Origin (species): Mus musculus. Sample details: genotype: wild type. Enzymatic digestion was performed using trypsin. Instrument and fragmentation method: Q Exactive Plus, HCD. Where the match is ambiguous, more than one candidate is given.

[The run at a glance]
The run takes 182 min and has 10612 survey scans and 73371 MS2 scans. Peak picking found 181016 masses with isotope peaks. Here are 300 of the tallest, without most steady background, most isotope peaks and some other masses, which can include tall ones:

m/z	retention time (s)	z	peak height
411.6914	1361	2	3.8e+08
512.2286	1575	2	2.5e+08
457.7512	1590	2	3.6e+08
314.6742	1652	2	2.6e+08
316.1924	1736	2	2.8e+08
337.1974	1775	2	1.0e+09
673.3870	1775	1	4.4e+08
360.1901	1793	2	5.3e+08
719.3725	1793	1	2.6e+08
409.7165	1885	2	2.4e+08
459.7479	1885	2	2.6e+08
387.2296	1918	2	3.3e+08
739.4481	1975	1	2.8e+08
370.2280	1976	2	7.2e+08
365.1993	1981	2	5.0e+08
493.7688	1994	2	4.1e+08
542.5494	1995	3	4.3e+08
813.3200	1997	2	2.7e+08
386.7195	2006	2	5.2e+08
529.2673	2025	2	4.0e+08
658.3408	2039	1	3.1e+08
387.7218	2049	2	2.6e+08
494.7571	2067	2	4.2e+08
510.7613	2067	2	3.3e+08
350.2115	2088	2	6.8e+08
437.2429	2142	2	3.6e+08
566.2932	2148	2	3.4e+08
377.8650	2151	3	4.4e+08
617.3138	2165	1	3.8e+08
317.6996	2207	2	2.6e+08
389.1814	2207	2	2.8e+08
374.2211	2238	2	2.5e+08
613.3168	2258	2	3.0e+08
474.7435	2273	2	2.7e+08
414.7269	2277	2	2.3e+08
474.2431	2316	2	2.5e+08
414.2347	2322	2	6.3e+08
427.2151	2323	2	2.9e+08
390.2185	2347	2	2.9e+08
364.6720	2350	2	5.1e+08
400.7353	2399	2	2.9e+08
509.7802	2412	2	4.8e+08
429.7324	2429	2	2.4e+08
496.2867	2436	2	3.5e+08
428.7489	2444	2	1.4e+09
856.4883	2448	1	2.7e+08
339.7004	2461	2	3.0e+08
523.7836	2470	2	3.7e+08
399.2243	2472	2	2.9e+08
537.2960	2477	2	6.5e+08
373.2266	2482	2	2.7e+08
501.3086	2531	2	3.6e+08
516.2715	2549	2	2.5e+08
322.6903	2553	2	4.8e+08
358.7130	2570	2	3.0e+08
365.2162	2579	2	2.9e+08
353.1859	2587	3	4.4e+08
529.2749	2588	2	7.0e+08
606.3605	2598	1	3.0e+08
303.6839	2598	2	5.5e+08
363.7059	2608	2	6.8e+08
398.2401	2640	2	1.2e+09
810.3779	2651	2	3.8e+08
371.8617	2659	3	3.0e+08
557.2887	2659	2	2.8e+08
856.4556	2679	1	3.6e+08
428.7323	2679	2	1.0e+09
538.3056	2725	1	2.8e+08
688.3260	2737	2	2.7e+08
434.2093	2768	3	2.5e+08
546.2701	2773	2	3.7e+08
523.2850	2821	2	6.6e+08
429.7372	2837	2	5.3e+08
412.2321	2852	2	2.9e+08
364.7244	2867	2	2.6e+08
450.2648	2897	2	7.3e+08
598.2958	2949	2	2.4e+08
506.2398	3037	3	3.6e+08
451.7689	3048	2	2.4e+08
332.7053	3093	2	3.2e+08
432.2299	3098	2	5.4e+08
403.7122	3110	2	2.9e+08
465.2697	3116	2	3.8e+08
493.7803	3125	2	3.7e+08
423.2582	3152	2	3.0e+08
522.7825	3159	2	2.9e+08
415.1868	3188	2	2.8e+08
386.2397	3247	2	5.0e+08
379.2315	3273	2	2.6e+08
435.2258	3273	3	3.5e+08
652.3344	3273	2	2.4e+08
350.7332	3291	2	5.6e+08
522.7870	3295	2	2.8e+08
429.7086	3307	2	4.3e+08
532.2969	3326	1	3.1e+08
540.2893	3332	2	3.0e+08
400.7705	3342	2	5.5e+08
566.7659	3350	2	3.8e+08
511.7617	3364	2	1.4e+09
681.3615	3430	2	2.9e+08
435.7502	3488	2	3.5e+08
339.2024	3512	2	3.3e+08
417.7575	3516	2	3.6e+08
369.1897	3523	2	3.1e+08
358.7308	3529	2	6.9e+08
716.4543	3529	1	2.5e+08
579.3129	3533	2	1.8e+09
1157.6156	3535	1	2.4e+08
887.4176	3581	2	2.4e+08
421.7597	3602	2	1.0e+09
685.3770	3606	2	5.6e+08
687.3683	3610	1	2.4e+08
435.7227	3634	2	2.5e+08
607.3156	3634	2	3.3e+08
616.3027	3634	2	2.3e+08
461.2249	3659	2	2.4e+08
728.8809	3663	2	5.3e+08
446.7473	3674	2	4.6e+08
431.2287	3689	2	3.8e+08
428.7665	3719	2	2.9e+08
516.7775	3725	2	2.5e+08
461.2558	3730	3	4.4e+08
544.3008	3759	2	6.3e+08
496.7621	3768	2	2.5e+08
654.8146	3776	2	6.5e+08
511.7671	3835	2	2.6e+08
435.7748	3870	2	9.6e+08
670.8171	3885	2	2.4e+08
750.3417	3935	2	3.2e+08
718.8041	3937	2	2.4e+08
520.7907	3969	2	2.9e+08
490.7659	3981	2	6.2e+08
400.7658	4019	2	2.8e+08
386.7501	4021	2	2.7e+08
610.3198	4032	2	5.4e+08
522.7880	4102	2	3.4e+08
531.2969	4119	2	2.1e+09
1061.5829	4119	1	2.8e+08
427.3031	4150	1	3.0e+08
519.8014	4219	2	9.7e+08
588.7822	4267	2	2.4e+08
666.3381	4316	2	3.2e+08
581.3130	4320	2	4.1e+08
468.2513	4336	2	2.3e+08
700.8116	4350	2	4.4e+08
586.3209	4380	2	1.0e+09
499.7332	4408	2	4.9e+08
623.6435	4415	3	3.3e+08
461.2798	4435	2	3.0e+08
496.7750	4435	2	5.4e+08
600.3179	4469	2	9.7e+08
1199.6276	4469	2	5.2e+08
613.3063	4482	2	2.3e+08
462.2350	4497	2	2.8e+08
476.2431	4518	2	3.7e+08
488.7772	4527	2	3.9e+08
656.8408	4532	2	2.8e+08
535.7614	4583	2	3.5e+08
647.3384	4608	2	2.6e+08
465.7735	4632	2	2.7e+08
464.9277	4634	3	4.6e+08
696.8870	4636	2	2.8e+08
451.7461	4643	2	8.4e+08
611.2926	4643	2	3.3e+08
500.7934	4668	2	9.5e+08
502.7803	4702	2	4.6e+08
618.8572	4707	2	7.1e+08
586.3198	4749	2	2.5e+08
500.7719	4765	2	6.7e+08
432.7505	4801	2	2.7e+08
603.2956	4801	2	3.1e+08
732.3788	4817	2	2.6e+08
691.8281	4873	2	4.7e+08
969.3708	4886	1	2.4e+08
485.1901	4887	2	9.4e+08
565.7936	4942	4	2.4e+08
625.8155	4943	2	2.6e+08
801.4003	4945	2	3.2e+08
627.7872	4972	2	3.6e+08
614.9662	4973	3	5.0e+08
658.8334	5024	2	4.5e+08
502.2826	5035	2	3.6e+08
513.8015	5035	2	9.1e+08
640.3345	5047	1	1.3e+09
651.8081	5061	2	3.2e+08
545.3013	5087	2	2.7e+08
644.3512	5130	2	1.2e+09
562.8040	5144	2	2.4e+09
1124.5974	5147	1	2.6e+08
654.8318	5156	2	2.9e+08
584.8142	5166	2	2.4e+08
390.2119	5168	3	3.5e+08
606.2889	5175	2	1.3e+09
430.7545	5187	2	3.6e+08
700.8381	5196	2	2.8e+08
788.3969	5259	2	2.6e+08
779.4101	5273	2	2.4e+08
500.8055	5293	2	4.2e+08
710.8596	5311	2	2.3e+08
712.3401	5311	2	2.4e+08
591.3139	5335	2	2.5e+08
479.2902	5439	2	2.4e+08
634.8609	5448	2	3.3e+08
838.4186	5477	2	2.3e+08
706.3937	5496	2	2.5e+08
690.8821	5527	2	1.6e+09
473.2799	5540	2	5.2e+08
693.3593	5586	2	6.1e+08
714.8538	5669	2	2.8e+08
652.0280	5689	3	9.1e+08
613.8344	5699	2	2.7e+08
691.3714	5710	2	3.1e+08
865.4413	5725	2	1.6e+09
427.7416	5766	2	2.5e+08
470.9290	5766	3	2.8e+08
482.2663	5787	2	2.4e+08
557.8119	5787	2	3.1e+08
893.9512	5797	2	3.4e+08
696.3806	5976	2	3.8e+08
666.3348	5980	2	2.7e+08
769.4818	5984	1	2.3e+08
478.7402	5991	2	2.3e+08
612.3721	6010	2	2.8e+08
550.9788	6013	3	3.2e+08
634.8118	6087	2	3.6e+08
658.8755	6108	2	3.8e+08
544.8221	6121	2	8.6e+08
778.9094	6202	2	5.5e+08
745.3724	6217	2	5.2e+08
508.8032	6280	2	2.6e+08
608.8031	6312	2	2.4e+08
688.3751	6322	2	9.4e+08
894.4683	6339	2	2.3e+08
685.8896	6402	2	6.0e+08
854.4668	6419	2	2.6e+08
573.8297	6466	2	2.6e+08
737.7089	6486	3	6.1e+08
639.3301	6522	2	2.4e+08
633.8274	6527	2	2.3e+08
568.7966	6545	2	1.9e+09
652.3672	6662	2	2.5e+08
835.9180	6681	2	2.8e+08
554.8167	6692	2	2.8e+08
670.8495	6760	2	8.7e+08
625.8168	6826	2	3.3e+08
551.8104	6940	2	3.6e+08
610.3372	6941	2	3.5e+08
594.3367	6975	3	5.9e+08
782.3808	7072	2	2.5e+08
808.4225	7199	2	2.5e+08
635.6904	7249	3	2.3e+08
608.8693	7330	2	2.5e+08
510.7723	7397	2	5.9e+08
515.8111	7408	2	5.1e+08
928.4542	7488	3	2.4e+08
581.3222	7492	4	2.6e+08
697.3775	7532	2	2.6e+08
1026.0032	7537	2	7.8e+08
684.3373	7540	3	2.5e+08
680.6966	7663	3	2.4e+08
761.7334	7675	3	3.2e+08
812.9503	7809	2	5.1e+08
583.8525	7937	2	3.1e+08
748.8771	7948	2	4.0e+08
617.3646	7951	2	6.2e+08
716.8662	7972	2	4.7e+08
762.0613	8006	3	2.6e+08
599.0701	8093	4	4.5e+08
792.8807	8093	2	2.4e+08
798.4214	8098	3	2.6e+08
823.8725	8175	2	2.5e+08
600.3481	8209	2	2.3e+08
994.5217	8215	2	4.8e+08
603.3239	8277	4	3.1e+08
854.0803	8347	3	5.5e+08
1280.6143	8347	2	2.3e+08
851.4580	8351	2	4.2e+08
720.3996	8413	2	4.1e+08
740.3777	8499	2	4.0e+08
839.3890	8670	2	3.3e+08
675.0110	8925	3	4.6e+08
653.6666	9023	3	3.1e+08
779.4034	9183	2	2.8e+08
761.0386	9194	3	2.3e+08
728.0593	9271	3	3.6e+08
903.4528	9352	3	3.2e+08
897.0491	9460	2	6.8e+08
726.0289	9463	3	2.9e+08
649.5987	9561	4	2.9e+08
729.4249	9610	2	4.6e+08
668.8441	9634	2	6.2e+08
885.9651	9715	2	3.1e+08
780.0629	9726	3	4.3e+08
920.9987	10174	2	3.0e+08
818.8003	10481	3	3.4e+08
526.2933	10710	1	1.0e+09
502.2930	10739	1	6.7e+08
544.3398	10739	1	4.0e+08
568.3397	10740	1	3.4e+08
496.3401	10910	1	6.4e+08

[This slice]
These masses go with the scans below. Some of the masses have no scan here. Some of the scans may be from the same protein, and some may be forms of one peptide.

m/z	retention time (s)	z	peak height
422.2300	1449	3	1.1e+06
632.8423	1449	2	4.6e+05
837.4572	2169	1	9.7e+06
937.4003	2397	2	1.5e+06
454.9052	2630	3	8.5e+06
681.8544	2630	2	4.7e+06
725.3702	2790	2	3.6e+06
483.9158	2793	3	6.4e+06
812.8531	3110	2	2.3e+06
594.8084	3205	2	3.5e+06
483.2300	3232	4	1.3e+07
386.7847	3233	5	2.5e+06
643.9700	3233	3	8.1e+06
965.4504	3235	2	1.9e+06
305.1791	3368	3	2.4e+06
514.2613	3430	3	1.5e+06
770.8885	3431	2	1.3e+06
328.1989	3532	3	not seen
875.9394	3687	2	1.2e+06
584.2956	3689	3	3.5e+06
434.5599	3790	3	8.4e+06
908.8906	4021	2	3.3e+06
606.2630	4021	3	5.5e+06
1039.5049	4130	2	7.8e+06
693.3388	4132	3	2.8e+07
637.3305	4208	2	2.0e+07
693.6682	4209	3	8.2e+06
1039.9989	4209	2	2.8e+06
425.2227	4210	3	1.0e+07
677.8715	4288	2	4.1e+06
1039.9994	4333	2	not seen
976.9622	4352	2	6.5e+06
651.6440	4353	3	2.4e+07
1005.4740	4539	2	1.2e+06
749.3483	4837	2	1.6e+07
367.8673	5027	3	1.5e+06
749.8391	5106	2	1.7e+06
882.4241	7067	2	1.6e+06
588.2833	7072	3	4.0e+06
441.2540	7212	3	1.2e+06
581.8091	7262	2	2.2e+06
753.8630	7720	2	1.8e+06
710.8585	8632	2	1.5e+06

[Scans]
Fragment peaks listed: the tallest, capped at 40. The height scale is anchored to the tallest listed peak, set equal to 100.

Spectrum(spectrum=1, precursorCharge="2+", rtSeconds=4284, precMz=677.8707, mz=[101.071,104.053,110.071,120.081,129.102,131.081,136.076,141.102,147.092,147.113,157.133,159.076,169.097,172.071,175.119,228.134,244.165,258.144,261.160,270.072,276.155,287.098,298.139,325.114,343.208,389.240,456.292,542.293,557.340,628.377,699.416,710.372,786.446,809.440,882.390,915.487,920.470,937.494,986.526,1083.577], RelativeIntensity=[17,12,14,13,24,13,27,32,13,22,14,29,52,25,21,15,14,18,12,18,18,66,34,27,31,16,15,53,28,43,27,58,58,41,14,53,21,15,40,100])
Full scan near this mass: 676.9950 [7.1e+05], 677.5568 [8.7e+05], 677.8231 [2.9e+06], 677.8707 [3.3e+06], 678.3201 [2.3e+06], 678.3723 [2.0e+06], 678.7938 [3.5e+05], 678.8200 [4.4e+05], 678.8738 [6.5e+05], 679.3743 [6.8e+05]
Suggested sequence: SALPAQ[+0.9840]SAATLPAR, probability 0.99
From: Spectrin beta chain, non-erythrocytic 1 (Sptbn1, Q62261)
Peaks accounted for: {"131.081": "a2", "141.102": "internal PA-CO", "159.076": "b2", "169.097": "internal PA", "175.119": "y1", "244.165": "a3", "298.139": "internal PAQ[+0.9840]", "343.208": "y3", "456.292": "y4", "542.293": "y11²⁺", "557.340": "y5", "628.377": "y6", "699.416": "y7", "786.446": "y8", "915.487": "y9", "986.526": "y10", "1083.577": "y11"}

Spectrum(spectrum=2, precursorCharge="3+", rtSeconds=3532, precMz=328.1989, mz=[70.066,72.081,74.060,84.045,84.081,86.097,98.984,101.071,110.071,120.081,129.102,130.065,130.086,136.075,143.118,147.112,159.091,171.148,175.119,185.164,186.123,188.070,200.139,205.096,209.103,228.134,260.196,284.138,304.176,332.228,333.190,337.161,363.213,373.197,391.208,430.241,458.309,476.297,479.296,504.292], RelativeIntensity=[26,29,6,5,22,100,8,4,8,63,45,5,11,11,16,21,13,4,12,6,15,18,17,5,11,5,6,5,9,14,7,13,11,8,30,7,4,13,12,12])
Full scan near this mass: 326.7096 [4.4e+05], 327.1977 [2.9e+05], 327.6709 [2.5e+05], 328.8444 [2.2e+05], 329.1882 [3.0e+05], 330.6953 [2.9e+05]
Suggested sequence: RFSLFGKK, probability 0.99
From: Spectrin beta chain, non-erythrocytic 1 (Sptbn1, Q62261)
Peaks accounted for: {"74.060": "y1²⁺", "84.081": "imm(K-NH3)", "86.097": "imm(L/I)", "120.081": "imm(F)", "129.102": "y1-H2O", "130.086": "y1-NH3", "147.112": "y1", "186.123": "internal GK", "205.096": "internal FG", "304.176": "b2", "332.228": "y3", "333.190": "internal FGK", "363.213": "a3", "373.197": "b3-H2O", "391.208": "b3", "476.297": "a4", "479.296": "y4", "504.292": "b4"}

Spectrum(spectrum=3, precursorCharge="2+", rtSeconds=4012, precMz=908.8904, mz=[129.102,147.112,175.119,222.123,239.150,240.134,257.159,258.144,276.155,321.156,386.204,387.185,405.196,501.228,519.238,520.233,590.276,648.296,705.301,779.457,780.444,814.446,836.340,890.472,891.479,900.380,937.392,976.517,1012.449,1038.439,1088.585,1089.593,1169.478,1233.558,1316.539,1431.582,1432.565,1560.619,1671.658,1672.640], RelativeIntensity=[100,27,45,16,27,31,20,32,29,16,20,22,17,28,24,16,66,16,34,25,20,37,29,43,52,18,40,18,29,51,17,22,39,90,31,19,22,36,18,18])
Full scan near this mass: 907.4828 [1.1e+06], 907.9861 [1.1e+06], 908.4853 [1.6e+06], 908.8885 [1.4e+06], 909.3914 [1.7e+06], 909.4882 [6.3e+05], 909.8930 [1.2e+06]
Suggested sequence: KQEDFMTTMDANEEK, probability 0.99
From: Spectrin beta chain, non-erythrocytic 1 (Sptbn1, Q62261)
Peaks accounted for: {"129.102": "y1-H2O", "147.112": "y1", "239.150": "b2-H2O", "240.134": "b2-NH3", "257.159": "b2", "258.144": "y2-H2O", "276.155": "y2", "386.204": "b3", "387.185": "y3-H2O", "405.196": "y3", "501.228": "b4", "519.238": "y4", "590.276": "y5", "648.296": "b5", "705.301": "y6", "836.340": "y7", "900.380": "parent-NH3²⁺", "937.392": "y8", "1038.439": "y9", "1169.478": "y10", "1316.539": "y11", "1431.582": "y12", "1560.619": "y13", "1671.658": "y14-NH3"}

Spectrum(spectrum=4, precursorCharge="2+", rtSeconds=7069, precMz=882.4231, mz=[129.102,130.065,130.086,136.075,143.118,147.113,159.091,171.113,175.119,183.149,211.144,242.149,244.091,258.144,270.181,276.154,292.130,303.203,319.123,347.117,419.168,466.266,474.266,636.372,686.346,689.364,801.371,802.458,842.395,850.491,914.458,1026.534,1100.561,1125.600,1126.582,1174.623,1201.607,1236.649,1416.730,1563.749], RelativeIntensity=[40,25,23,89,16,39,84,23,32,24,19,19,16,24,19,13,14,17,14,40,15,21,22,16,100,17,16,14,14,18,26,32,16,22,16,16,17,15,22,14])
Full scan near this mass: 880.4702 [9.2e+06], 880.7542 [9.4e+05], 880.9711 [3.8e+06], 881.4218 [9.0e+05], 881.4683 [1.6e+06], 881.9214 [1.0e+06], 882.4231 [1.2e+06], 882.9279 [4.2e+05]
Suggested sequence: WC[+57.0215]YQVSHLNWLEK picked at isotope +1, probability 0.99
From: Regulator of microtubule dynamics protein 3 (Rmdn3, Q3UJU9)
Peaks accounted for: {"129.102": "y1-H2O", "130.086": "y1-NH3", "136.075": "imm(Y)", "147.113": "y1", "159.091": "imm(W)", "258.144": "y2-H2O", "276.154": "y2", "292.130": "internal YQ", "319.123": "a2", "347.117": "b2", "689.364": "y5", "802.458": "y6", "1026.534": "y8", "1125.600": "y9", "1236.649": "y10-NH3", "1416.730": "y11"}

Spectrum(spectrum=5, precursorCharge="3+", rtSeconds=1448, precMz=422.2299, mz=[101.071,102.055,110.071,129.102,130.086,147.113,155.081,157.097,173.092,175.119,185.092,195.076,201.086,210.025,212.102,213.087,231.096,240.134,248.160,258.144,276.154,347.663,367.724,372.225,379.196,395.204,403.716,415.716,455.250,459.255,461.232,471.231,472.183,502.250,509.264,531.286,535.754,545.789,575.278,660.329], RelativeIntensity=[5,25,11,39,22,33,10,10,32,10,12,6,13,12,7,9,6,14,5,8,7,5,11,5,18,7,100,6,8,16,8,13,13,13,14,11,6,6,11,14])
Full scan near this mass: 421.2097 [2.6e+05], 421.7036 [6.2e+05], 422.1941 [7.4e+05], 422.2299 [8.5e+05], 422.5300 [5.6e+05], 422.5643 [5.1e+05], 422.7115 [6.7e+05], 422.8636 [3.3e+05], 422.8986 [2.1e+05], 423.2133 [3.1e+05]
Suggested sequence: RRPPSPDPNTK, probability 0.90
From: Spectrin beta chain, non-erythrocytic 1 (Sptbn1, Q62261)
Peaks accounted for: {"129.102": "y1-H2O", "130.086": "y1-NH3", "147.113": "y1", "157.097": "internal PS-CO", "173.092": "y3-NH3²⁺", "185.092": "internal PS", "212.102": "internal PN", "213.087": "internal PD", "248.160": "y2", "379.196": "internal PPSP", "395.204": "b7-NH3²⁺", "403.716": "b7²⁺", "459.255": "y4", "509.264": "b9²⁺", "545.789": "y10-H2O²⁺"}

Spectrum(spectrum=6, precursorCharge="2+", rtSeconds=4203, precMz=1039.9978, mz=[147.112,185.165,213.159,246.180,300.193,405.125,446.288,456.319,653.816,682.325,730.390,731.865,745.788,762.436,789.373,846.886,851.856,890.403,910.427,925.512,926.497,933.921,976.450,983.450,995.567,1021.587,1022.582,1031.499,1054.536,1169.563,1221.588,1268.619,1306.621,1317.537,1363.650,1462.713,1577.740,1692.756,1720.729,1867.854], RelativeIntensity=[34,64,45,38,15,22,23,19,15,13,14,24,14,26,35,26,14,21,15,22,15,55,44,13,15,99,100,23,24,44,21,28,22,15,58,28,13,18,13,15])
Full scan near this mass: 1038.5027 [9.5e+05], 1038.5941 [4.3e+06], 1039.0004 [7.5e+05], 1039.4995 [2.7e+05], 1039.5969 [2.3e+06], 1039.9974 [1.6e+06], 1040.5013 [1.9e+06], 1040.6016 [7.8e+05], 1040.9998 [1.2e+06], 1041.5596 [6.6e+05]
Suggested sequence: IVSSN[+0.9840]DVGHDEYSTQSLVK, probability 0.99
From: Spectrin beta chain, non-erythrocytic 1 (Sptbn1, Q62261)
Peaks accounted for: {"147.112": "y1", "185.165": "a2", "213.159": "b2", "246.180": "y2", "300.193": "b3", "405.125": "internal SSN[+0.9840]D", "653.816": "y11²⁺", "682.325": "y12²⁺", "731.865": "y13²⁺", "762.436": "y7", "789.373": "y14²⁺", "846.886": "y15²⁺", "851.856": "b16-H2O²⁺", "890.403": "y16²⁺", "910.427": "b9", "933.921": "y17²⁺", "983.450": "y18²⁺", "1054.536": "y9", "1169.563": "y10", "1306.621": "y11", "1317.537": "b12", "1363.650": "y12", "1462.713": "y13", "1577.740": "y14", "1692.756": "y15", "1720.729": "b16"}

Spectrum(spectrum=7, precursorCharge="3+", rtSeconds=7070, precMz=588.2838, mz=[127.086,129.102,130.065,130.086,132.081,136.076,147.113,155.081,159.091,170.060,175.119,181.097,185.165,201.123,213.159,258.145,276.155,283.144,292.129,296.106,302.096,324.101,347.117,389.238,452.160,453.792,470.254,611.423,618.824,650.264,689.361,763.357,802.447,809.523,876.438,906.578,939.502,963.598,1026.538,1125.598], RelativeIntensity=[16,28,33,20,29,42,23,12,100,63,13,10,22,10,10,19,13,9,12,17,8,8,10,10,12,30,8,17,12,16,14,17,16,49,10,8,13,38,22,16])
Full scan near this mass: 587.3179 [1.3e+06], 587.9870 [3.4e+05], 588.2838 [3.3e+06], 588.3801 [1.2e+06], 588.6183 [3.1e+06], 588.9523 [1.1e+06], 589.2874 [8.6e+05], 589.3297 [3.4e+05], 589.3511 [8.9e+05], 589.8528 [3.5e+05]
Suggested sequence: WC[+57.0215]YQVSHLNWLEK, probability 0.99
From: Regulator of microtubule dynamics protein 3 (Rmdn3, Q3UJU9)
Peaks accounted for: {"129.102": "y1-H2O", "130.086": "y1-NH3", "136.076": "imm(Y)", "147.113": "y1", "159.091": "imm(W)", "258.145": "y2-H2O", "276.155": "y2", "292.129": "internal YQ", "296.106": "internal C[+57.0215]Y-CO", "324.101": "internal C[+57.0215]Y", "347.117": "b2", "389.238": "y3", "452.160": "internal C[+57.0215]YQ", "470.254": "y7²⁺", "618.824": "y10-NH3²⁺", "689.361": "y5", "802.447": "y6", "939.502": "y7", "1026.538": "y8", "1125.598": "y9"}

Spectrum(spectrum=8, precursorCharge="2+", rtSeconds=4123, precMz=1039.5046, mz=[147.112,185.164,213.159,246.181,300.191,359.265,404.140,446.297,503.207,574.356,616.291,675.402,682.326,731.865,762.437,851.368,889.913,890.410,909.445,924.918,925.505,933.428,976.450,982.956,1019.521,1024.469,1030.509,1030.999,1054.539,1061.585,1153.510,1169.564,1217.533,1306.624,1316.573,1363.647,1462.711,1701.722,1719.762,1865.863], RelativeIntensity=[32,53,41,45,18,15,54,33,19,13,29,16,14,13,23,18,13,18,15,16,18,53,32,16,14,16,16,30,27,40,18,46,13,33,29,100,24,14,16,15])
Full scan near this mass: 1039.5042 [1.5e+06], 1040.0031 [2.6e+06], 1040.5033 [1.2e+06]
Against scan 6, this peptide measures about 0.99 Da lighter. Recurring here: scan 6's y7, y9, y10, y11, y12, y12²⁺, y13 and y13²⁺. Moved by the same mass, divided by the ion's charge: that scan's b9 to 909.445, b12 to 1316.573, y16²⁺ to 889.913, y17²⁺ to 933.428, y18²⁺ to 982.956.
Suggested sequence: IVSSNDVGHDEYSTQSLVK, probability 0.99
From: Spectrin beta chain, non-erythrocytic 1 (Sptbn1, Q62261)
Peaks accounted for: {"147.112": "y1", "185.164": "a2", "213.159": "b2", "246.181": "y2", "300.191": "b3", "359.265": "y3", "404.140": "internal SSND", "446.297": "y4", "574.356": "y5", "616.291": "b6", "675.402": "y6", "682.326": "y12²⁺", "731.865": "y13²⁺", "762.437": "y7", "851.368": "b16-H2O²⁺", "889.913": "y16²⁺", "890.410": "y16²⁺ iso1", "909.445": "b9", "924.918": "y17-NH3²⁺", "925.505": "y8", "933.428": "y17²⁺", "982.956": "y18²⁺", "1024.469": "b10", "1030.999": "parent-NH3²⁺", "1054.539": "y9", "1153.510": "b11", "1169.564": "y10", "1306.624": "y11", "1316.573": "b12", "1363.647": "y12", "1462.711": "y13", "1701.722": "b16-H2O", "1865.863": "y17"}

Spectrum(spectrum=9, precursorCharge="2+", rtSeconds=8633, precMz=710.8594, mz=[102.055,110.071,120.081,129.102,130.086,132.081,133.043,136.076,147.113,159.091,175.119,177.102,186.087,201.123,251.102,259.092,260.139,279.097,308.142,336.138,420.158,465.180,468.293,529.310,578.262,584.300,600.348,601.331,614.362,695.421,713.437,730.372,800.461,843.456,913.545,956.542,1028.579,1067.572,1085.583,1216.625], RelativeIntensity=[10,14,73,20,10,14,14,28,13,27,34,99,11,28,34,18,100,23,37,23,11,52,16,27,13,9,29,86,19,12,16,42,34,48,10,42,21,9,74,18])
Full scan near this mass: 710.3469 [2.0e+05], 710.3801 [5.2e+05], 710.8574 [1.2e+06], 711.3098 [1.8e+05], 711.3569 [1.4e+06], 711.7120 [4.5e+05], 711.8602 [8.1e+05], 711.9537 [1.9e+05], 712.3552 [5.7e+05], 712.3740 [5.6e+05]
Suggested sequence: [+57.0215]-FMELLEPLSER, probability 0.85; alternatively another sequence or form, probability 0.15
From: Spectrin beta chain, non-erythrocytic 1 (Sptbn1, Q62261)
Peaks accounted for: {"102.055": "imm(E)", "120.081": "imm(F)", "175.119": "y1", "177.102": "a1", "201.123": "internal LS", "308.142": "a2", "336.138": "b2", "465.180": "b3", "578.262": "b4", "584.300": "y5-NH3", "601.331": "y5", "730.372": "y6", "843.456": "y7", "956.542": "y8", "1067.572": "y9-H2O", "1085.583": "y9", "1216.625": "y10"}

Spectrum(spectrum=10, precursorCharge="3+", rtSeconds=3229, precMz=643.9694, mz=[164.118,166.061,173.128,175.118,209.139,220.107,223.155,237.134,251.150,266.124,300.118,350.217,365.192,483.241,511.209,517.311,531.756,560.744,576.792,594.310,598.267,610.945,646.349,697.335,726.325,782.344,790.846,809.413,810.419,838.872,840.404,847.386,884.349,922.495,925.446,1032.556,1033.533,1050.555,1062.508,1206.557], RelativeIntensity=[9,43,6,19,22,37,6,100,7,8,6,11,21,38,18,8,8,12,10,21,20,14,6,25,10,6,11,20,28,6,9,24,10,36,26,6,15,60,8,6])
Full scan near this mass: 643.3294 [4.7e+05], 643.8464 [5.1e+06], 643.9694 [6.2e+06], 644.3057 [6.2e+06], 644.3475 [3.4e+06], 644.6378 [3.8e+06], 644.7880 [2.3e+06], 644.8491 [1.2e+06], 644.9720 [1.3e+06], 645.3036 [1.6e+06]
Suggested sequence: VHLENMGSHDIVDGNHR, probability 0.99
From: Spectrin beta chain, non-erythrocytic 1 (Sptbn1, Q62261) (or a close relative)
Peaks accounted for: {"175.118": "y1", "209.139": "a2", "223.155": "internal HL-CO", "237.134": "b2", "251.150": "internal HL", "350.217": "b3", "483.241": "y4", "531.756": "y9²⁺", "560.744": "b10²⁺", "598.267": "y5", "610.945": "y16³⁺", "697.335": "y6", "726.325": "y13²⁺", "790.846": "y14²⁺", "810.419": "y7", "838.872": "y15-NH3²⁺", "847.386": "y15²⁺", "925.446": "y8", "1062.508": "y9", "1206.557": "y11"}
Likely also present: VHQLYETIQR (2+), giving b3 365.192, y4 517.311, y5 646.349, y6 809.413, y7 922.495, y8 1050.555

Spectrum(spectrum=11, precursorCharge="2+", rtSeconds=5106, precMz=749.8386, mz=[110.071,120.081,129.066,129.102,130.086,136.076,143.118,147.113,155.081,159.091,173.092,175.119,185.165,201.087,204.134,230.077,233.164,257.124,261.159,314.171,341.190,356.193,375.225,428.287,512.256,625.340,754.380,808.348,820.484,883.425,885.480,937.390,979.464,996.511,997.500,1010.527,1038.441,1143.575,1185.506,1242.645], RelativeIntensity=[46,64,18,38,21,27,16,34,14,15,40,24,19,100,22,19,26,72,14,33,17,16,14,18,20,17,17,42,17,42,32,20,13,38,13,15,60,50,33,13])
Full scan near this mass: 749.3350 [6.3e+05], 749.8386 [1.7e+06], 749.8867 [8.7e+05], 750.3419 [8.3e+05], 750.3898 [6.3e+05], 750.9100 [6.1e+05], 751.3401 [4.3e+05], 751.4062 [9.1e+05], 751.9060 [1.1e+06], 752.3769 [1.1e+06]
Suggested sequence: AELFTQ[+0.9840]SC[+57.0215]ADLDK, probability 0.99
From: Spectrin beta chain, non-erythrocytic 1 (Sptbn1, Q62261)
Peaks accounted for: {"120.081": "imm(F)", "129.102": "y1-H2O", "130.086": "y1-NH3", "147.113": "y1", "173.092": "a2", "201.087": "b2", "314.171": "b3", "375.225": "y3", "808.348": "y7", "937.390": "y8", "1038.441": "y9", "1185.506": "y10"}

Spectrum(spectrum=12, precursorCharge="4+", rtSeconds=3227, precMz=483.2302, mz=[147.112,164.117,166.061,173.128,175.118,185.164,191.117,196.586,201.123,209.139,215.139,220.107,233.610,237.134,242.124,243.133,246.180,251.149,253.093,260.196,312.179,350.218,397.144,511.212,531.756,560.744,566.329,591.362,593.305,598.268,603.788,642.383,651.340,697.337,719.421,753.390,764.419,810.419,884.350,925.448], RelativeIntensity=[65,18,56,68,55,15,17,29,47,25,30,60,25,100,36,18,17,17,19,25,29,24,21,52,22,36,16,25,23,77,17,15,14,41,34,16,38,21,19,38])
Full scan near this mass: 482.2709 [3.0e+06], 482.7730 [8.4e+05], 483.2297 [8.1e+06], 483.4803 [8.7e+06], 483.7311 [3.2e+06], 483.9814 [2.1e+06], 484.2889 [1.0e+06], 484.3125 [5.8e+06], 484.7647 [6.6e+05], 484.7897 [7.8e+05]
Same neutral mass as scan 10, in a different charge state and at about the same time. Recurring here: that scan's b3, b10²⁺, y1, y5, y6, y7, y8 and y9²⁺.
Suggested sequence: VHLENMGSHDIVDGNHR, probability 0.99
From: Spectrin beta chain, non-erythrocytic 1 (Sptbn1, Q62261) (or a close relative)
Peaks accounted for: {"175.118": "y1", "209.139": "a2", "215.139": "internal LE-CO", "233.610": "y4-NH3²⁺", "237.134": "b2", "242.124": "y4²⁺", "243.133": "internal LE", "251.149": "internal HL", "253.093": "internal HD", "312.179": "y2", "350.218": "b3", "397.144": "internal GSHD", "531.756": "y9²⁺", "560.744": "b10²⁺", "593.305": "b5", "598.268": "y5", "603.788": "y11²⁺", "697.337": "y6", "810.419": "y7", "925.448": "y8"}

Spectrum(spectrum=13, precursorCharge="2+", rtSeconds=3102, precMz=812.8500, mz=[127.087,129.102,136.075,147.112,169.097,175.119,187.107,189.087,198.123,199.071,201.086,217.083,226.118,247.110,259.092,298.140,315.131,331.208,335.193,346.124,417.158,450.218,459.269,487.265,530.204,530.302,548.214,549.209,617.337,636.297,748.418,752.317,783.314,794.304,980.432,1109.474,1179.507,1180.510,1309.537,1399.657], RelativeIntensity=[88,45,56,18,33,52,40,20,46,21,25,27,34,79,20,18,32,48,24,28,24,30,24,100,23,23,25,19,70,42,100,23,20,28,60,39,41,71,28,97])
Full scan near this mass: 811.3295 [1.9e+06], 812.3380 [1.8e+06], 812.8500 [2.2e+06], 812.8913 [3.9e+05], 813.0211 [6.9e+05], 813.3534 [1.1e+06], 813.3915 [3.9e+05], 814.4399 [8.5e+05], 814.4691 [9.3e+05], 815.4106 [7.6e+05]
Suggested sequence: VSEEAESQQ[+0.9840]WDTSK, probability 0.50; alternatively VSEEAESQ[+0.9840]QWDTSK, probability 0.50
These differ only in where the modification sits.
From: Spectrin beta chain, non-erythrocytic 1 (Sptbn1, Q62261)
Fragments explained for the leading candidate: {"129.102": "y1-H2O", "147.112": "y1", "169.097": "b2-H2O", "187.107": "b2", "298.140": "b3-H2O", "335.193": "y3", "346.124": "internal SEE", "417.158": "internal SEEA", "450.218": "y4", "636.297": "y5", "980.432": "y8", "1109.474": "y9", "1180.510": "y10"}

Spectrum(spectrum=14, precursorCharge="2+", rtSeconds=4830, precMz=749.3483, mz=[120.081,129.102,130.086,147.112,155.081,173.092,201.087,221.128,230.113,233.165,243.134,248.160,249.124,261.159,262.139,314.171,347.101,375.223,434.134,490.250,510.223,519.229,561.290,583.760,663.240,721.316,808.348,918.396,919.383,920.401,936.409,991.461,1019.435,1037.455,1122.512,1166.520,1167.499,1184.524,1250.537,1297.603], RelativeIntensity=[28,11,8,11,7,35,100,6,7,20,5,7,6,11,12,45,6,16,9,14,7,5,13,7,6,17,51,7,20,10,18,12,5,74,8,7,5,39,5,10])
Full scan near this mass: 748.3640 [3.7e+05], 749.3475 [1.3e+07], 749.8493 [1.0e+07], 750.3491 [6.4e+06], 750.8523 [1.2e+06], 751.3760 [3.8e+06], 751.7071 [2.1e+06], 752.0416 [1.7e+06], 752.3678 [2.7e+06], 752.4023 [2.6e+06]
Relative to scan 11, the neutral mass is about 0.98 Da lighter. The peaks in common include scan 11's b2, b3, y1, y3 and y7. Shifted by that mass: scan 11's y8 to 936.409, y9 to 1037.455, y10 to 1184.524.
Suggested sequence: AELFTQSC[+57.0215]ADLDK, probability 0.99
From: Spectrin beta chain, non-erythrocytic 1 (Sptbn1, Q62261)
Peaks accounted for: {"120.081": "imm(F)", "129.102": "y1-H2O", "130.086": "y1-NH3", "147.112": "y1", "173.092": "a2", "201.087": "b2", "221.128": "internal FT-CO", "230.113": "internal TQ", "233.165": "internal LF-CO", "243.134": "internal EL", "249.124": "internal FT", "261.159": "internal LF", "262.139": "y2", "314.171": "b3", "347.101": "internal C[+57.0215]AD", "375.223": "y3", "434.134": "internal SC[+57.0215]AD", "490.250": "y4", "510.223": "y9-H2O²⁺", "519.229": "y9²⁺", "561.290": "y5", "583.760": "y10-H2O²⁺", "721.316": "y6", "808.348": "y7", "918.396": "y8-H2O", "936.409": "y8", "1019.435": "y9-H2O", "1037.455": "y9", "1166.520": "y10-H2O", "1167.499": "y10-NH3", "1184.524": "y10", "1297.603": "y11"}

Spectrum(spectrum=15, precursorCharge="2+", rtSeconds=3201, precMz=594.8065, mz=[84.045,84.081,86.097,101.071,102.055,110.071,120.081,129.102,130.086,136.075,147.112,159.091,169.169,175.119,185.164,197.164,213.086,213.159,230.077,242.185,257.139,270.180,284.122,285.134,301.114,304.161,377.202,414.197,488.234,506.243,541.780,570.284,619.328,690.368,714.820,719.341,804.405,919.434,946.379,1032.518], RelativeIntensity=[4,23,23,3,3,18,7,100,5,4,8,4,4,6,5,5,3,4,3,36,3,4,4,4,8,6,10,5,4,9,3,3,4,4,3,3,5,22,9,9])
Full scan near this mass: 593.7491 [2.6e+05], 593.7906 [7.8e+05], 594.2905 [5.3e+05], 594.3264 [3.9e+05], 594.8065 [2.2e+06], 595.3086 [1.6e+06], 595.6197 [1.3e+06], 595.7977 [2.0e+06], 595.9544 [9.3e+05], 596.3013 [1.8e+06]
Suggested sequence: [+57.0215]-VLDNAIETEK, probability 0.90
From: Spectrin beta chain, non-erythrocytic 1 (Sptbn1, Q62261)
Peaks accounted for: {"84.045": "imm(E-H2O)", "84.081": "imm(K-NH3)", "86.097": "imm(L/I)", "102.055": "imm(E)", "129.102": "a1", "130.086": "y1-NH3", "147.112": "y1", "230.077": "internal DN", "242.185": "a2", "270.180": "b2", "301.114": "internal DNA", "377.202": "y3", "414.197": "internal LDNA", "488.234": "y4-H2O", "506.243": "y4", "570.284": "b5", "619.328": "y5", "690.368": "y6", "804.405": "y7", "919.434": "y8", "1032.518": "y9"}

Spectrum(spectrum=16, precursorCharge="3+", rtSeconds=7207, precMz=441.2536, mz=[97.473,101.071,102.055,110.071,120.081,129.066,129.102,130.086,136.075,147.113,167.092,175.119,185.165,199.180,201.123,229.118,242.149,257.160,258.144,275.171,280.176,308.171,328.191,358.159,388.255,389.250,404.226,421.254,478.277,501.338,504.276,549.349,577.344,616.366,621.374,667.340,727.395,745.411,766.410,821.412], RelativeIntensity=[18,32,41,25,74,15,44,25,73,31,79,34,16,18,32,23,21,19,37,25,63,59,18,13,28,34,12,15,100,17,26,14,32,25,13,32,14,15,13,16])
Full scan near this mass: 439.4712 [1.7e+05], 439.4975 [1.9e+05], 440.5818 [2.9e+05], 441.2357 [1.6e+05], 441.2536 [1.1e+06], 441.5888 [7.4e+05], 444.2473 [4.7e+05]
Suggested sequence: H[+57.0215]LLGVEDLLQK, probability 0.40; alternatively [+57.0215]-HLLGVEDLLQK, probability 0.35; alternatively another sequence or form, probability 0.25
These differ only in where the modification sits.
From: Spectrin beta chain, non-erythrocytic 1 (Sptbn1, Q62261), if the peptide is right
Fragments explained for the leading candidate: {"101.071": "imm(Q)", "102.055": "imm(E)", "110.071": "imm(H)", "129.102": "y1-H2O", "130.086": "y1-NH3", "147.113": "y1", "167.092": "a1", "201.123": "internal VE-CO", "229.118": "internal VE", "242.149": "internal LQ", "257.160": "y2-H2O", "258.144": "y2-NH3", "275.171": "y2", "280.176": "a2", "308.171": "b2", "358.159": "internal EDL", "388.255": "y3", "421.254": "b3", "478.277": "b4", "501.338": "y4", "549.349": "a5", "577.344": "b5", "616.366": "y5", "727.395": "y6-H2O", "745.411": "y6", "821.412": "b7"}

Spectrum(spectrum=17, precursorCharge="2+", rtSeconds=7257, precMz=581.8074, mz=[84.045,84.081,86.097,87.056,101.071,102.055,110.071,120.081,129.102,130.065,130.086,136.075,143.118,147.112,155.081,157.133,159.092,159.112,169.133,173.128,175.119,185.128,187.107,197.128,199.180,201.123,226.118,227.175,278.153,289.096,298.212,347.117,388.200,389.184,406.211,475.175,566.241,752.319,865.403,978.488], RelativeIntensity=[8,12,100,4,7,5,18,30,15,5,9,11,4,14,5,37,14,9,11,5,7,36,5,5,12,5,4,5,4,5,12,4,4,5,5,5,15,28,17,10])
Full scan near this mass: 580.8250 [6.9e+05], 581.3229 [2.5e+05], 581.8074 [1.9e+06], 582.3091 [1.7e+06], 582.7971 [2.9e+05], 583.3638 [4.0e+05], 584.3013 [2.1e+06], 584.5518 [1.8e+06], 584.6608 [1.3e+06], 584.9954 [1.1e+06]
Suggested sequence: ALLLWC[+57.0215]QMK, probability 0.99
From: Spectrin beta chain, non-erythrocytic 1 (Sptbn1, Q62261) (or a close relative)
Peaks accounted for: {"84.045": "imm(Q-NH3)", "84.081": "imm(K-NH3)", "86.097": "imm(L/I)", "101.071": "imm(Q)", "129.102": "y1-H2O", "130.086": "y1-NH3", "147.112": "y1", "157.133": "a2", "159.092": "imm(W)", "185.128": "b2", "199.180": "internal LL-CO", "227.175": "internal LL", "278.153": "y2", "289.096": "internal C[+57.0215]Q", "298.212": "b3", "347.117": "internal WC[+57.0215]", "388.200": "y3-H2O", "389.184": "y3-NH3", "406.211": "y3", "475.175": "internal WC[+57.0215]Q", "566.241": "y4", "752.319": "y5", "865.403": "y6", "978.488": "y7"}

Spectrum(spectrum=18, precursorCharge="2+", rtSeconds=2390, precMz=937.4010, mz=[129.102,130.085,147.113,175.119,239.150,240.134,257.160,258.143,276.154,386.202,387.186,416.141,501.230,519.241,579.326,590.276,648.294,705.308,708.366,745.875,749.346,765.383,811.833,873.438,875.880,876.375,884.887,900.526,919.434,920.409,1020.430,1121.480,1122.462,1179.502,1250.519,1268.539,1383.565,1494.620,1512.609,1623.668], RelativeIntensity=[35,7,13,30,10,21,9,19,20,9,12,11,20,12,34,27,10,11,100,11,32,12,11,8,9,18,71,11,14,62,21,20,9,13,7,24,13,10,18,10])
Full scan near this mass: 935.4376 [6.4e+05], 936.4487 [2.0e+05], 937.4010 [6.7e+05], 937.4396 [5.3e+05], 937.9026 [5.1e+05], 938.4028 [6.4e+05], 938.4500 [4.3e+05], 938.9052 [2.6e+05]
Suggested sequence: unassigned

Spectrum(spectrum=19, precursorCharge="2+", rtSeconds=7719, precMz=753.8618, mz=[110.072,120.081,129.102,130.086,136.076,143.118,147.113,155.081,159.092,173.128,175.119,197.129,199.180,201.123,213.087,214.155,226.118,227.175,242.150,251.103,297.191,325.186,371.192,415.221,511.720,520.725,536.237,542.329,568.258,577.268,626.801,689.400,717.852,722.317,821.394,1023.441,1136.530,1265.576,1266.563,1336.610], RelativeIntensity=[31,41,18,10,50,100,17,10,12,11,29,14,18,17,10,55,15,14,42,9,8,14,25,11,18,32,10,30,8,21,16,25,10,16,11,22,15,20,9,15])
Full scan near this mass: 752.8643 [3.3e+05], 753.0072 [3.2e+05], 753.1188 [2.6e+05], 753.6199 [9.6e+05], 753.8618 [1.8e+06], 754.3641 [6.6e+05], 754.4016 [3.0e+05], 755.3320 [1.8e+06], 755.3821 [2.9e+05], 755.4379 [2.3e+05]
Suggested sequence: [+57.0215]-LAEISDVWEEMK, probability 0.80; alternatively another sequence or form, probability 0.20
From: Spectrin beta chain, non-erythrocytic 1 (Sptbn1, Q62261), if the peptide is right
Peaks accounted for: {"129.102": "y1-H2O", "130.086": "y1-NH3", "143.118": "a1", "147.113": "y1", "159.092": "imm(W)", "173.128": "internal IS-CO", "201.123": "internal IS", "214.155": "a2", "242.150": "b2", "371.192": "b3", "415.221": "internal ISDV", "536.237": "y4", "722.317": "y5", "821.394": "y6", "1023.441": "y8", "1136.530": "y9", "1265.576": "y10", "1336.610": "y11"}

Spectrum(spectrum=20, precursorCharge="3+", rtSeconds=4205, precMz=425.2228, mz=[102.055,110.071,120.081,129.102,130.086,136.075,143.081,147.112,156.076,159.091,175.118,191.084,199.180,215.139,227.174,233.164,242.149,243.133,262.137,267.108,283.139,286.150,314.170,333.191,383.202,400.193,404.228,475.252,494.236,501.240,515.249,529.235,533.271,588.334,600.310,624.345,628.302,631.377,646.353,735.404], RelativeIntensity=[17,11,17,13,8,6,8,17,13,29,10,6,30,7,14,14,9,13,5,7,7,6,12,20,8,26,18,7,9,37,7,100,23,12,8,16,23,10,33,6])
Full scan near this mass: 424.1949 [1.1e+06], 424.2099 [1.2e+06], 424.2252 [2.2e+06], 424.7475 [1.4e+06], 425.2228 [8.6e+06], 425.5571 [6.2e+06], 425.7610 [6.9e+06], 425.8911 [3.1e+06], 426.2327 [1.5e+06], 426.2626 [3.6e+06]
Suggested sequence: RENEVLEAWK, probability 0.99
From: Spectrin beta chain, non-erythrocytic 1 (Sptbn1, Q62261)
Peaks accounted for: {"102.055": "imm(E)", "129.102": "y1-H2O", "130.086": "y1-NH3", "147.112": "y1", "159.091": "imm(W)", "215.139": "internal LE-CO", "243.133": "internal LE", "286.150": "b2", "314.170": "internal LEA", "333.191": "y2", "400.193": "b3", "404.228": "y3", "501.240": "a4", "529.235": "b4", "533.271": "y4", "600.310": "a5", "628.302": "b5", "646.353": "y5"}

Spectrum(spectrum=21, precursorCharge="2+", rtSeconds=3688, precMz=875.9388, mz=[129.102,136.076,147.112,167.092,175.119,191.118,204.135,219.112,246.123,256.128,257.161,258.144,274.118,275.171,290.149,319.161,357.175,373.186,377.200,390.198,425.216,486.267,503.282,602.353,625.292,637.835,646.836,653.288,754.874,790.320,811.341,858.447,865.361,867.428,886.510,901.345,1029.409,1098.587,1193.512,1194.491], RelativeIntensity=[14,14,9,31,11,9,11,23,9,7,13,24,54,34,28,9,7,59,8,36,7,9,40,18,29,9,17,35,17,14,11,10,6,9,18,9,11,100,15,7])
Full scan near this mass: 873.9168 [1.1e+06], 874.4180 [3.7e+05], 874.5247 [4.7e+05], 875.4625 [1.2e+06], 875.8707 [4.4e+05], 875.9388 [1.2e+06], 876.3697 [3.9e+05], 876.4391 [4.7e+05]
Suggested sequence: LESEH[+57.0215]PDQAQAILSR, probability 0.40; alternatively another sequence or form, probability 0.60
From: Spectrin beta chain, non-erythrocytic 1 (Sptbn1, Q62261), if the peptide is right
Peaks accounted for: {"175.119": "y1", "625.292": "a5", "637.835": "y11-H2O²⁺", "646.836": "y11²⁺", "653.288": "b5", "754.874": "y13²⁺", "865.361": "b7", "867.428": "parent-NH3²⁺", "886.510": "y8", "1098.587": "y10"}

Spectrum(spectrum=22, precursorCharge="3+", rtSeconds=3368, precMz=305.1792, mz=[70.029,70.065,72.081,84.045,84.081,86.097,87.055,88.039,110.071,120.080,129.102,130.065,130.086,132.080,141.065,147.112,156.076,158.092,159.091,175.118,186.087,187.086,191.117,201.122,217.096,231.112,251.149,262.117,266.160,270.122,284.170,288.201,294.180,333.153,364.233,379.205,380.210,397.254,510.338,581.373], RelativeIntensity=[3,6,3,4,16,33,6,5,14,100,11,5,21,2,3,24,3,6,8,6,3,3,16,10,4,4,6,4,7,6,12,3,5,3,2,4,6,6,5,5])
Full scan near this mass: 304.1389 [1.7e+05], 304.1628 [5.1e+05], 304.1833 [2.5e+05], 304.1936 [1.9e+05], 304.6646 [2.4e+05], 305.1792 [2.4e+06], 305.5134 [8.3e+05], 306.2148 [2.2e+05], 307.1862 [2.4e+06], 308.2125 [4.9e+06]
Suggested sequence: AFNALIHK, probability 0.99
From: Spectrin beta chain, non-erythrocytic 1 (Sptbn1, Q62261) (or a close relative)
Peaks accounted for: {"84.081": "imm(K-NH3)", "86.097": "imm(L/I)", "87.055": "imm(N)", "110.071": "imm(H)", "120.080": "imm(F)", "129.102": "y1-H2O", "130.086": "y1-NH3", "147.112": "y1", "158.092": "internal NA-CO", "186.087": "internal NA", "191.117": "a2", "251.149": "internal IH", "262.117": "internal FN", "266.160": "y2-H2O", "284.170": "y2", "333.153": "b3", "364.233": "internal LIH", "397.254": "y3", "510.338": "y4", "581.373": "y5"}

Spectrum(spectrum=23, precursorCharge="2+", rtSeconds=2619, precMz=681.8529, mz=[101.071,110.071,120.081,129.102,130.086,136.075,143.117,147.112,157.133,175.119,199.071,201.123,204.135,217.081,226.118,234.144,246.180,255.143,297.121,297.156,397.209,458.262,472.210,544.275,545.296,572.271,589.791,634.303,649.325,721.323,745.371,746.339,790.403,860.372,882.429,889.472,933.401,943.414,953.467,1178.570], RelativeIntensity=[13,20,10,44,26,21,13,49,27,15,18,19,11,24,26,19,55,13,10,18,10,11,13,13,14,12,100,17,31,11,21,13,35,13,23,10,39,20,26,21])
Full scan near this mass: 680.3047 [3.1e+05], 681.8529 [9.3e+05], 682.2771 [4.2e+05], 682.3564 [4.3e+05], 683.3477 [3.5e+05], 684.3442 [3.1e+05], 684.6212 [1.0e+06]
Suggested sequence: ALPQAHAESPDVK, probability 0.99
From: Spectrin beta chain, non-erythrocytic 1 (Sptbn1, Q62261)
Peaks accounted for: {"101.071": "imm(Q)", "110.071": "imm(H)", "129.102": "y1-H2O", "130.086": "y1-NH3", "147.112": "y1", "157.133": "a2", "199.071": "internal ES-H2O", "217.081": "internal ES", "226.118": "internal PQ", "246.180": "y2", "297.156": "internal PQA", "458.262": "y4", "545.296": "y5", "589.791": "y11²⁺", "745.371": "y7", "882.429": "y8", "953.467": "y9", "1178.570": "y11"}

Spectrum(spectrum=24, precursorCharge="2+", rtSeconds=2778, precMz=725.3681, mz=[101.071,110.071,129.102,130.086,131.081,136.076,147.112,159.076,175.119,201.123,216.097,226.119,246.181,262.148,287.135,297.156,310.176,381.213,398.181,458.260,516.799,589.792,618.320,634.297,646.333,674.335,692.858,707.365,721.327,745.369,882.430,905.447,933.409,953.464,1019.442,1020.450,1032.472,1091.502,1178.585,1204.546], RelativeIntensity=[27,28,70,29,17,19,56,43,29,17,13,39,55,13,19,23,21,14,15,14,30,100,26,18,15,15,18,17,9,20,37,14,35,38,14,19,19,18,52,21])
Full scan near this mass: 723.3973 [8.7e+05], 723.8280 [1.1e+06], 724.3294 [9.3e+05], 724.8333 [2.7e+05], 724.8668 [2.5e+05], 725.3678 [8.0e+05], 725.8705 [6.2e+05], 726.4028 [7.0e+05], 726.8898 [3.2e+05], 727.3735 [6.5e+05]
Against scan 23, this peptide measures about 87.03 Da heavier. The peaks in common include that scan's y1, y2, y4, y7, y8, y9, y11 and y11²⁺.
Suggested sequence: SALPQAHAESPDVK, probability 0.99
From: Spectrin beta chain, non-erythrocytic 1 (Sptbn1, Q62261)
Peaks accounted for: {"101.071": "imm(Q)", "110.071": "imm(H)", "129.102": "y1-H2O", "130.086": "y1-NH3", "131.081": "a2", "147.112": "y1", "159.076": "b2", "226.119": "internal PQ", "246.181": "y2", "297.156": "internal PQA", "458.260": "y4", "589.792": "y11²⁺", "634.297": "internal PQAHAE", "646.333": "y12²⁺", "674.335": "y6", "745.369": "y7", "882.430": "y8", "905.447": "b9", "953.464": "y9", "1178.585": "y11", "1204.546": "b12"}

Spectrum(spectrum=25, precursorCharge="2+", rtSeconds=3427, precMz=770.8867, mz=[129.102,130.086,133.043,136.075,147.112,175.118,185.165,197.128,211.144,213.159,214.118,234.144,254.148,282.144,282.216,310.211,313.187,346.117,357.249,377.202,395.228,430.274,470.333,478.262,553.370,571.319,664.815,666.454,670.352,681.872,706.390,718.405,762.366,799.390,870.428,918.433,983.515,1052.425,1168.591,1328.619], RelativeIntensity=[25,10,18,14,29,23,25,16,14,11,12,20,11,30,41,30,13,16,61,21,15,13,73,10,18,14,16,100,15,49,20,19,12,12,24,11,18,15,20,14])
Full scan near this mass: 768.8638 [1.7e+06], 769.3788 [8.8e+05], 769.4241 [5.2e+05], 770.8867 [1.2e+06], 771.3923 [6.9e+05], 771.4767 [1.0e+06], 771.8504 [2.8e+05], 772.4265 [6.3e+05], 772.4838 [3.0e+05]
Suggested sequence: VLC[+57.0215]GQLAEHEGISK, probability 0.90
From: Regulator of microtubule dynamics protein 3 (Rmdn3, Q3UJU9)
Peaks accounted for: {"129.102": "y1-H2O", "130.086": "y1-NH3", "133.043": "imm(C(cam))", "147.112": "y1", "185.165": "a2", "213.159": "b2", "234.144": "y2", "313.187": "internal QLA", "346.117": "internal C[+57.0215]GQ", "664.815": "y12²⁺", "670.352": "y6", "799.390": "y7", "870.428": "y8", "983.515": "y9", "1168.591": "y11", "1328.619": "y12"}

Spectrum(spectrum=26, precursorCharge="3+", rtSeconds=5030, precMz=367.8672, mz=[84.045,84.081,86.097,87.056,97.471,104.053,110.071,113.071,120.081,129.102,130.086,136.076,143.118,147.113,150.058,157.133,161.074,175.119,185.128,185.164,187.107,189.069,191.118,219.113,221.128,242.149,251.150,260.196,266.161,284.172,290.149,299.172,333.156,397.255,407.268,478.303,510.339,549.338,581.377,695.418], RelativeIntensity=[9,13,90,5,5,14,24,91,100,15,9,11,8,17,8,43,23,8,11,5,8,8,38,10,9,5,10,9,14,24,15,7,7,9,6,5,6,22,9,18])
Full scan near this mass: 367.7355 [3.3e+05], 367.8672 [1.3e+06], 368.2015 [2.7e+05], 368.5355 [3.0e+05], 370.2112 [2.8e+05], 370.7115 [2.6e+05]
Compared with scan 22, this peptide measures about 188.06 Da heavier. Recurring here: that scan's y1, y2, y3, y4 and y5.
Suggested sequence: GMAFNALIHK, probability 0.99
From: Spectrin beta chain, non-erythrocytic 1 (Sptbn1, Q62261)
Peaks accounted for: {"84.081": "imm(K-NH3)", "86.097": "imm(L/I)", "87.056": "imm(N)", "104.053": "imm(M)", "110.071": "imm(H)", "120.081": "imm(F)", "129.102": "y1-H2O", "130.086": "y1-NH3", "147.113": "y1", "157.133": "internal AL-CO", "161.074": "a2", "185.128": "internal AL", "189.069": "b2", "191.118": "internal AF-CO", "219.113": "internal AF", "251.150": "internal IH", "266.161": "y2-H2O", "284.172": "y2", "299.172": "internal NAL", "333.156": "internal AFN", "397.255": "y3", "510.339": "y4", "581.377": "y5", "695.418": "y6"}

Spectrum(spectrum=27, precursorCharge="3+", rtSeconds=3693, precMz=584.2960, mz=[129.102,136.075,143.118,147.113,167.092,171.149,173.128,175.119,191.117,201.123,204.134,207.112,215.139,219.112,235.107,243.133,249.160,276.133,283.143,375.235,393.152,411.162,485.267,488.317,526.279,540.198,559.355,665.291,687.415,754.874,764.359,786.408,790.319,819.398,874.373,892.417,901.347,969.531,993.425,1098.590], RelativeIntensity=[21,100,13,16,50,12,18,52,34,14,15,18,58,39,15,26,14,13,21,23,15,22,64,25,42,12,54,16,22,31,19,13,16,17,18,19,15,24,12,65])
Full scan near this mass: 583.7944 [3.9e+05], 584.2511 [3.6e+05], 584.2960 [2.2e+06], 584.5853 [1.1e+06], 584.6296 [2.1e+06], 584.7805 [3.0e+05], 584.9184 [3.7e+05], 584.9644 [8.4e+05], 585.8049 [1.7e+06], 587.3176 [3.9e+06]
Suggested sequence: LESEH[+57.0215]PDQAQAILSR, probability 0.65; alternatively LESE[+57.0215]HPDQAQAILSR, probability 0.05; alternatively another sequence or form, probability 0.30
These differ only in where the modification sits.
From: Spectrin beta chain, non-erythrocytic 1 (Sptbn1, Q62261), if the peptide is right
Fragments explained for the leading candidate: {"175.119": "y1", "215.139": "a2", "243.133": "b2", "375.235": "y3", "393.152": "internal SEH[+57.0215]-H2O", "411.162": "internal SEH[+57.0215]", "488.317": "y4", "559.355": "y5", "687.415": "y6", "754.874": "y13²⁺", "819.398": "y14²⁺", "993.425": "b8", "1098.590": "y10"}

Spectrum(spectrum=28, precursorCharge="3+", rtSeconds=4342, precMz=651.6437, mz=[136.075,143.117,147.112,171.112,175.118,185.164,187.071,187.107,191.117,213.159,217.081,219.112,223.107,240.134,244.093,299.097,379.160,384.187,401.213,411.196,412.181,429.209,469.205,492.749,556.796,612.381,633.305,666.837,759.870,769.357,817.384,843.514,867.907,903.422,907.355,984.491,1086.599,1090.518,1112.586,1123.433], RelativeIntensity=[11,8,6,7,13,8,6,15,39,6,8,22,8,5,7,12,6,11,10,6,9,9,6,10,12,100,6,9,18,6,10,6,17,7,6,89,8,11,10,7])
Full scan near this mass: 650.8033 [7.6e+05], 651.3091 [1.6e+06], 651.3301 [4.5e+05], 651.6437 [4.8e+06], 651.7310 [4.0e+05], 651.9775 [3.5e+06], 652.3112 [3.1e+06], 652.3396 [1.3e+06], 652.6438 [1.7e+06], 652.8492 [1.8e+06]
Suggested sequence: FATDGEGYKPC[+57.0215]DPQVIR, probability 0.99
From: Spectrin beta chain, non-erythrocytic 1 (Sptbn1, Q62261)
Peaks accounted for: {"136.075": "imm(Y)", "175.118": "y1", "185.164": "internal VI-CO", "187.071": "internal GE", "191.117": "a2", "213.159": "internal VI", "217.081": "internal TD", "219.112": "b2", "244.093": "internal GEG", "492.749": "y8²⁺", "556.796": "y9²⁺", "612.381": "y5", "666.837": "y11²⁺", "759.870": "y13²⁺", "817.384": "y14²⁺", "867.907": "y15²⁺", "903.422": "y16²⁺", "984.491": "y8", "1112.586": "y9"}

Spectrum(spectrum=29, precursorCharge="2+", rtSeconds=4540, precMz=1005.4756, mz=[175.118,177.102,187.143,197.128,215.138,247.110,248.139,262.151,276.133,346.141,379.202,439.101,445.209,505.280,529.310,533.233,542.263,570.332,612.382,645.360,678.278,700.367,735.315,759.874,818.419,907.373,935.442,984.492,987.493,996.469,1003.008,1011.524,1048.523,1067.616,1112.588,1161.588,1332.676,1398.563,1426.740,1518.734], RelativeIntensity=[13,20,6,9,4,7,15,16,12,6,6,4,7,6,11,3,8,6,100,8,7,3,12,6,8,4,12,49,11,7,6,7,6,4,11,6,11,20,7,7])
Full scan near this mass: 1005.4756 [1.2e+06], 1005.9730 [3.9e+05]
Suggested sequence: [+57.0215]-FATDGEGYKPC[+57.0215]DPQVIR, probability 0.35; alternatively another sequence or form, probability 0.65
From: Spectrin beta chain, non-erythrocytic 1 (Sptbn1, Q62261), if the peptide is right
Peaks accounted for: {"175.118": "y1", "177.102": "a1", "248.139": "a2", "276.133": "b2", "612.382": "y5", "678.278": "b6", "759.874": "y13²⁺", "984.492": "y8", "996.469": "parent-H2O²⁺", "1112.588": "y9", "1332.676": "y11", "1398.563": "b12", "1518.734": "y13"}

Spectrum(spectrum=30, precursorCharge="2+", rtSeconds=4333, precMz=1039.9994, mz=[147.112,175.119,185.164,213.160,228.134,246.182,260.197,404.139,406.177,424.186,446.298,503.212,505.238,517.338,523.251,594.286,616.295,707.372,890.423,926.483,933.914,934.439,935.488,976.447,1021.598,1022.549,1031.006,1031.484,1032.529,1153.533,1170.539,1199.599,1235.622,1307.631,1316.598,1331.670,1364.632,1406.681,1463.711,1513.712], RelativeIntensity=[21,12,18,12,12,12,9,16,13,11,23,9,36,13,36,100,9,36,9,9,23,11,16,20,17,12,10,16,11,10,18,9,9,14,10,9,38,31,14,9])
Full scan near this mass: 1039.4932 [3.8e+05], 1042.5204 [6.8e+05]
The same precursor as scan 6, but 2 min later. A modification may sit on another residue here, which would move the fragments between the two sites. Recurring here: scan 6's b2, y1, y2, y16²⁺ and y17²⁺.
Suggested sequence: IVSSNDVGHDEYSTQ[+0.9840]SLVK, probability 0.95
From: Spectrin beta chain, non-erythrocytic 1 (Sptbn1, Q62261)
Peaks accounted for: {"147.112": "y1", "185.164": "a2", "213.160": "b2", "246.182": "y2", "404.139": "internal SSND", "446.298": "y4", "616.295": "b6", "890.423": "y16²⁺", "926.483": "y8", "933.914": "y17²⁺", "1031.006": "parent-H2O²⁺", "1031.484": "parent-NH3²⁺", "1153.533": "b11", "1170.539": "y10", "1307.631": "y11", "1316.598": "b12", "1364.632": "y12", "1463.711": "y13"}

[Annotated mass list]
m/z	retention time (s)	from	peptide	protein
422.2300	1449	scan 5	RRPPSPDPNTK	Sptbn1
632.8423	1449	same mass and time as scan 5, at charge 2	RRPPSPDPNTK	Sptbn1
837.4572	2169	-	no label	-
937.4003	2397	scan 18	no label	-
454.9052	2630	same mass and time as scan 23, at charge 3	ALPQAHAESPDVK	Sptbn1
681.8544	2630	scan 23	ALPQAHAESPDVK	Sptbn1
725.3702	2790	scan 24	SALPQAHAESPDVK	Sptbn1
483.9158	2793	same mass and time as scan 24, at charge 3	SALPQAHAESPDVK	Sptbn1
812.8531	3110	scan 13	VSEEAESQQ[+0.9840]WDTSK (site uncertain)	Sptbn1
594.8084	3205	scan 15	[+57.0215]-VLDNAIETEK	Sptbn1
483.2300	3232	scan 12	VHLENMGSHDIVDGNHR	Sptbn1 (or a close relative)
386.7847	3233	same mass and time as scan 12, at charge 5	VHLENMGSHDIVDGNHR	Sptbn1 (or a close relative)
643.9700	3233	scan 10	VHLENMGSHDIVDGNHR	Sptbn1 (or a close relative)
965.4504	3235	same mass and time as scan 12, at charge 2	VHLENMGSHDIVDGNHR	Sptbn1 (or a close relative)
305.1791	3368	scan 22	AFNALIHK	Sptbn1 (or a close relative)
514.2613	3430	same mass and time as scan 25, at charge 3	VLC[+57.0215]GQLAEHEGISK	Rmdn3
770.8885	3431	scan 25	VLC[+57.0215]GQLAEHEGISK	Rmdn3
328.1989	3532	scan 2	RFSLFGKK	Sptbn1
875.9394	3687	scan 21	LESEH[+57.0215]PDQAQAILSR (only a guess)	Sptbn1, if the peptide is right
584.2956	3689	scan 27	LESEH[+57.0215]PDQAQAILSR (uncertain)	Sptbn1, if the peptide is right
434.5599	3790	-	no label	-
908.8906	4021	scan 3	KQEDFMTTMDANEEK	Sptbn1
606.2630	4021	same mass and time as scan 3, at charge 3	KQEDFMTTMDANEEK	Sptbn1
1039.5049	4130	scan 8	IVSSNDVGHDEYSTQSLVK	Sptbn1
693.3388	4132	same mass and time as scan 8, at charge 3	IVSSNDVGHDEYSTQSLVK	Sptbn1
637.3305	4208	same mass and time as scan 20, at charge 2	RENEVLEAWK	Sptbn1
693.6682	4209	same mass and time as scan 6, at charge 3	IVSSN[+0.9840]DVGHDEYSTQSLVK	Sptbn1
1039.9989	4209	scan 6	IVSSN[+0.9840]DVGHDEYSTQSLVK	Sptbn1
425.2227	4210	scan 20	RENEVLEAWK	Sptbn1
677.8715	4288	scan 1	SALPAQ[+0.9840]SAATLPAR	Sptbn1
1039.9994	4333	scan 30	IVSSNDVGHDEYSTQ[+0.9840]SLVK	Sptbn1
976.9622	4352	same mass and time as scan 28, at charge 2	FATDGEGYKPC[+57.0215]DPQVIR	Sptbn1
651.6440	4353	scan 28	FATDGEGYKPC[+57.0215]DPQVIR	Sptbn1
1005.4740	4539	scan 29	[+57.0215]-FATDGEGYKPC[+57.0215]DPQVIR (only a guess)	Sptbn1, if the peptide is right
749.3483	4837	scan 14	AELFTQSC[+57.0215]ADLDK	Sptbn1
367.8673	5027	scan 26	GMAFNALIHK	Sptbn1
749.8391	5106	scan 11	AELFTQ[+0.9840]SC[+57.0215]ADLDK	Sptbn1
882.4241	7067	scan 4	WC[+57.0215]YQVSHLNWLEK picked at isotope +1	Rmdn3
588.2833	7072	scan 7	WC[+57.0215]YQVSHLNWLEK	Rmdn3
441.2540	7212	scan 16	H[+57.0215]LLGVEDLLQK (only a guess)	Sptbn1, if the peptide is right
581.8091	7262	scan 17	ALLLWC[+57.0215]QMK	Sptbn1 (or a close relative)
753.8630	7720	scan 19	[+57.0215]-LAEISDVWEEMK (uncertain)	Sptbn1, if the peptide is right
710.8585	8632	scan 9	[+57.0215]-FMELLEPLSER	Sptbn1

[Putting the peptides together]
- Scans 1, 2, 3, 5, 6, 8, 9, 10, 11, 12, 13, 14, 15, 17, 20, 22, 23, 24, 26, 28 and 30: 17 peptides of Spectrin beta chain, non-erythrocytic 1 (Sptbn1, Q62261). These scans cover residues 128-144, 178-186, 205-214, 293-302, 594-610, 766-784, 808-821, 1210-1224, 1382-1394, 1467-1477, 1885-1894, 2098-2122, 2177-2190 and 2355-2362 of its 2363 residues. 3 of the peptides could also come from a close relative. Scans 16, 19, 21, 27 and 29 may belong here too.
- Scans 4, 7 and 25: 2 peptides of Regulator of microtubule dynamics protein 3 (Rmdn3, Q3UJU9). These scans cover residues 328-341 and 373-385 of its 470 residues.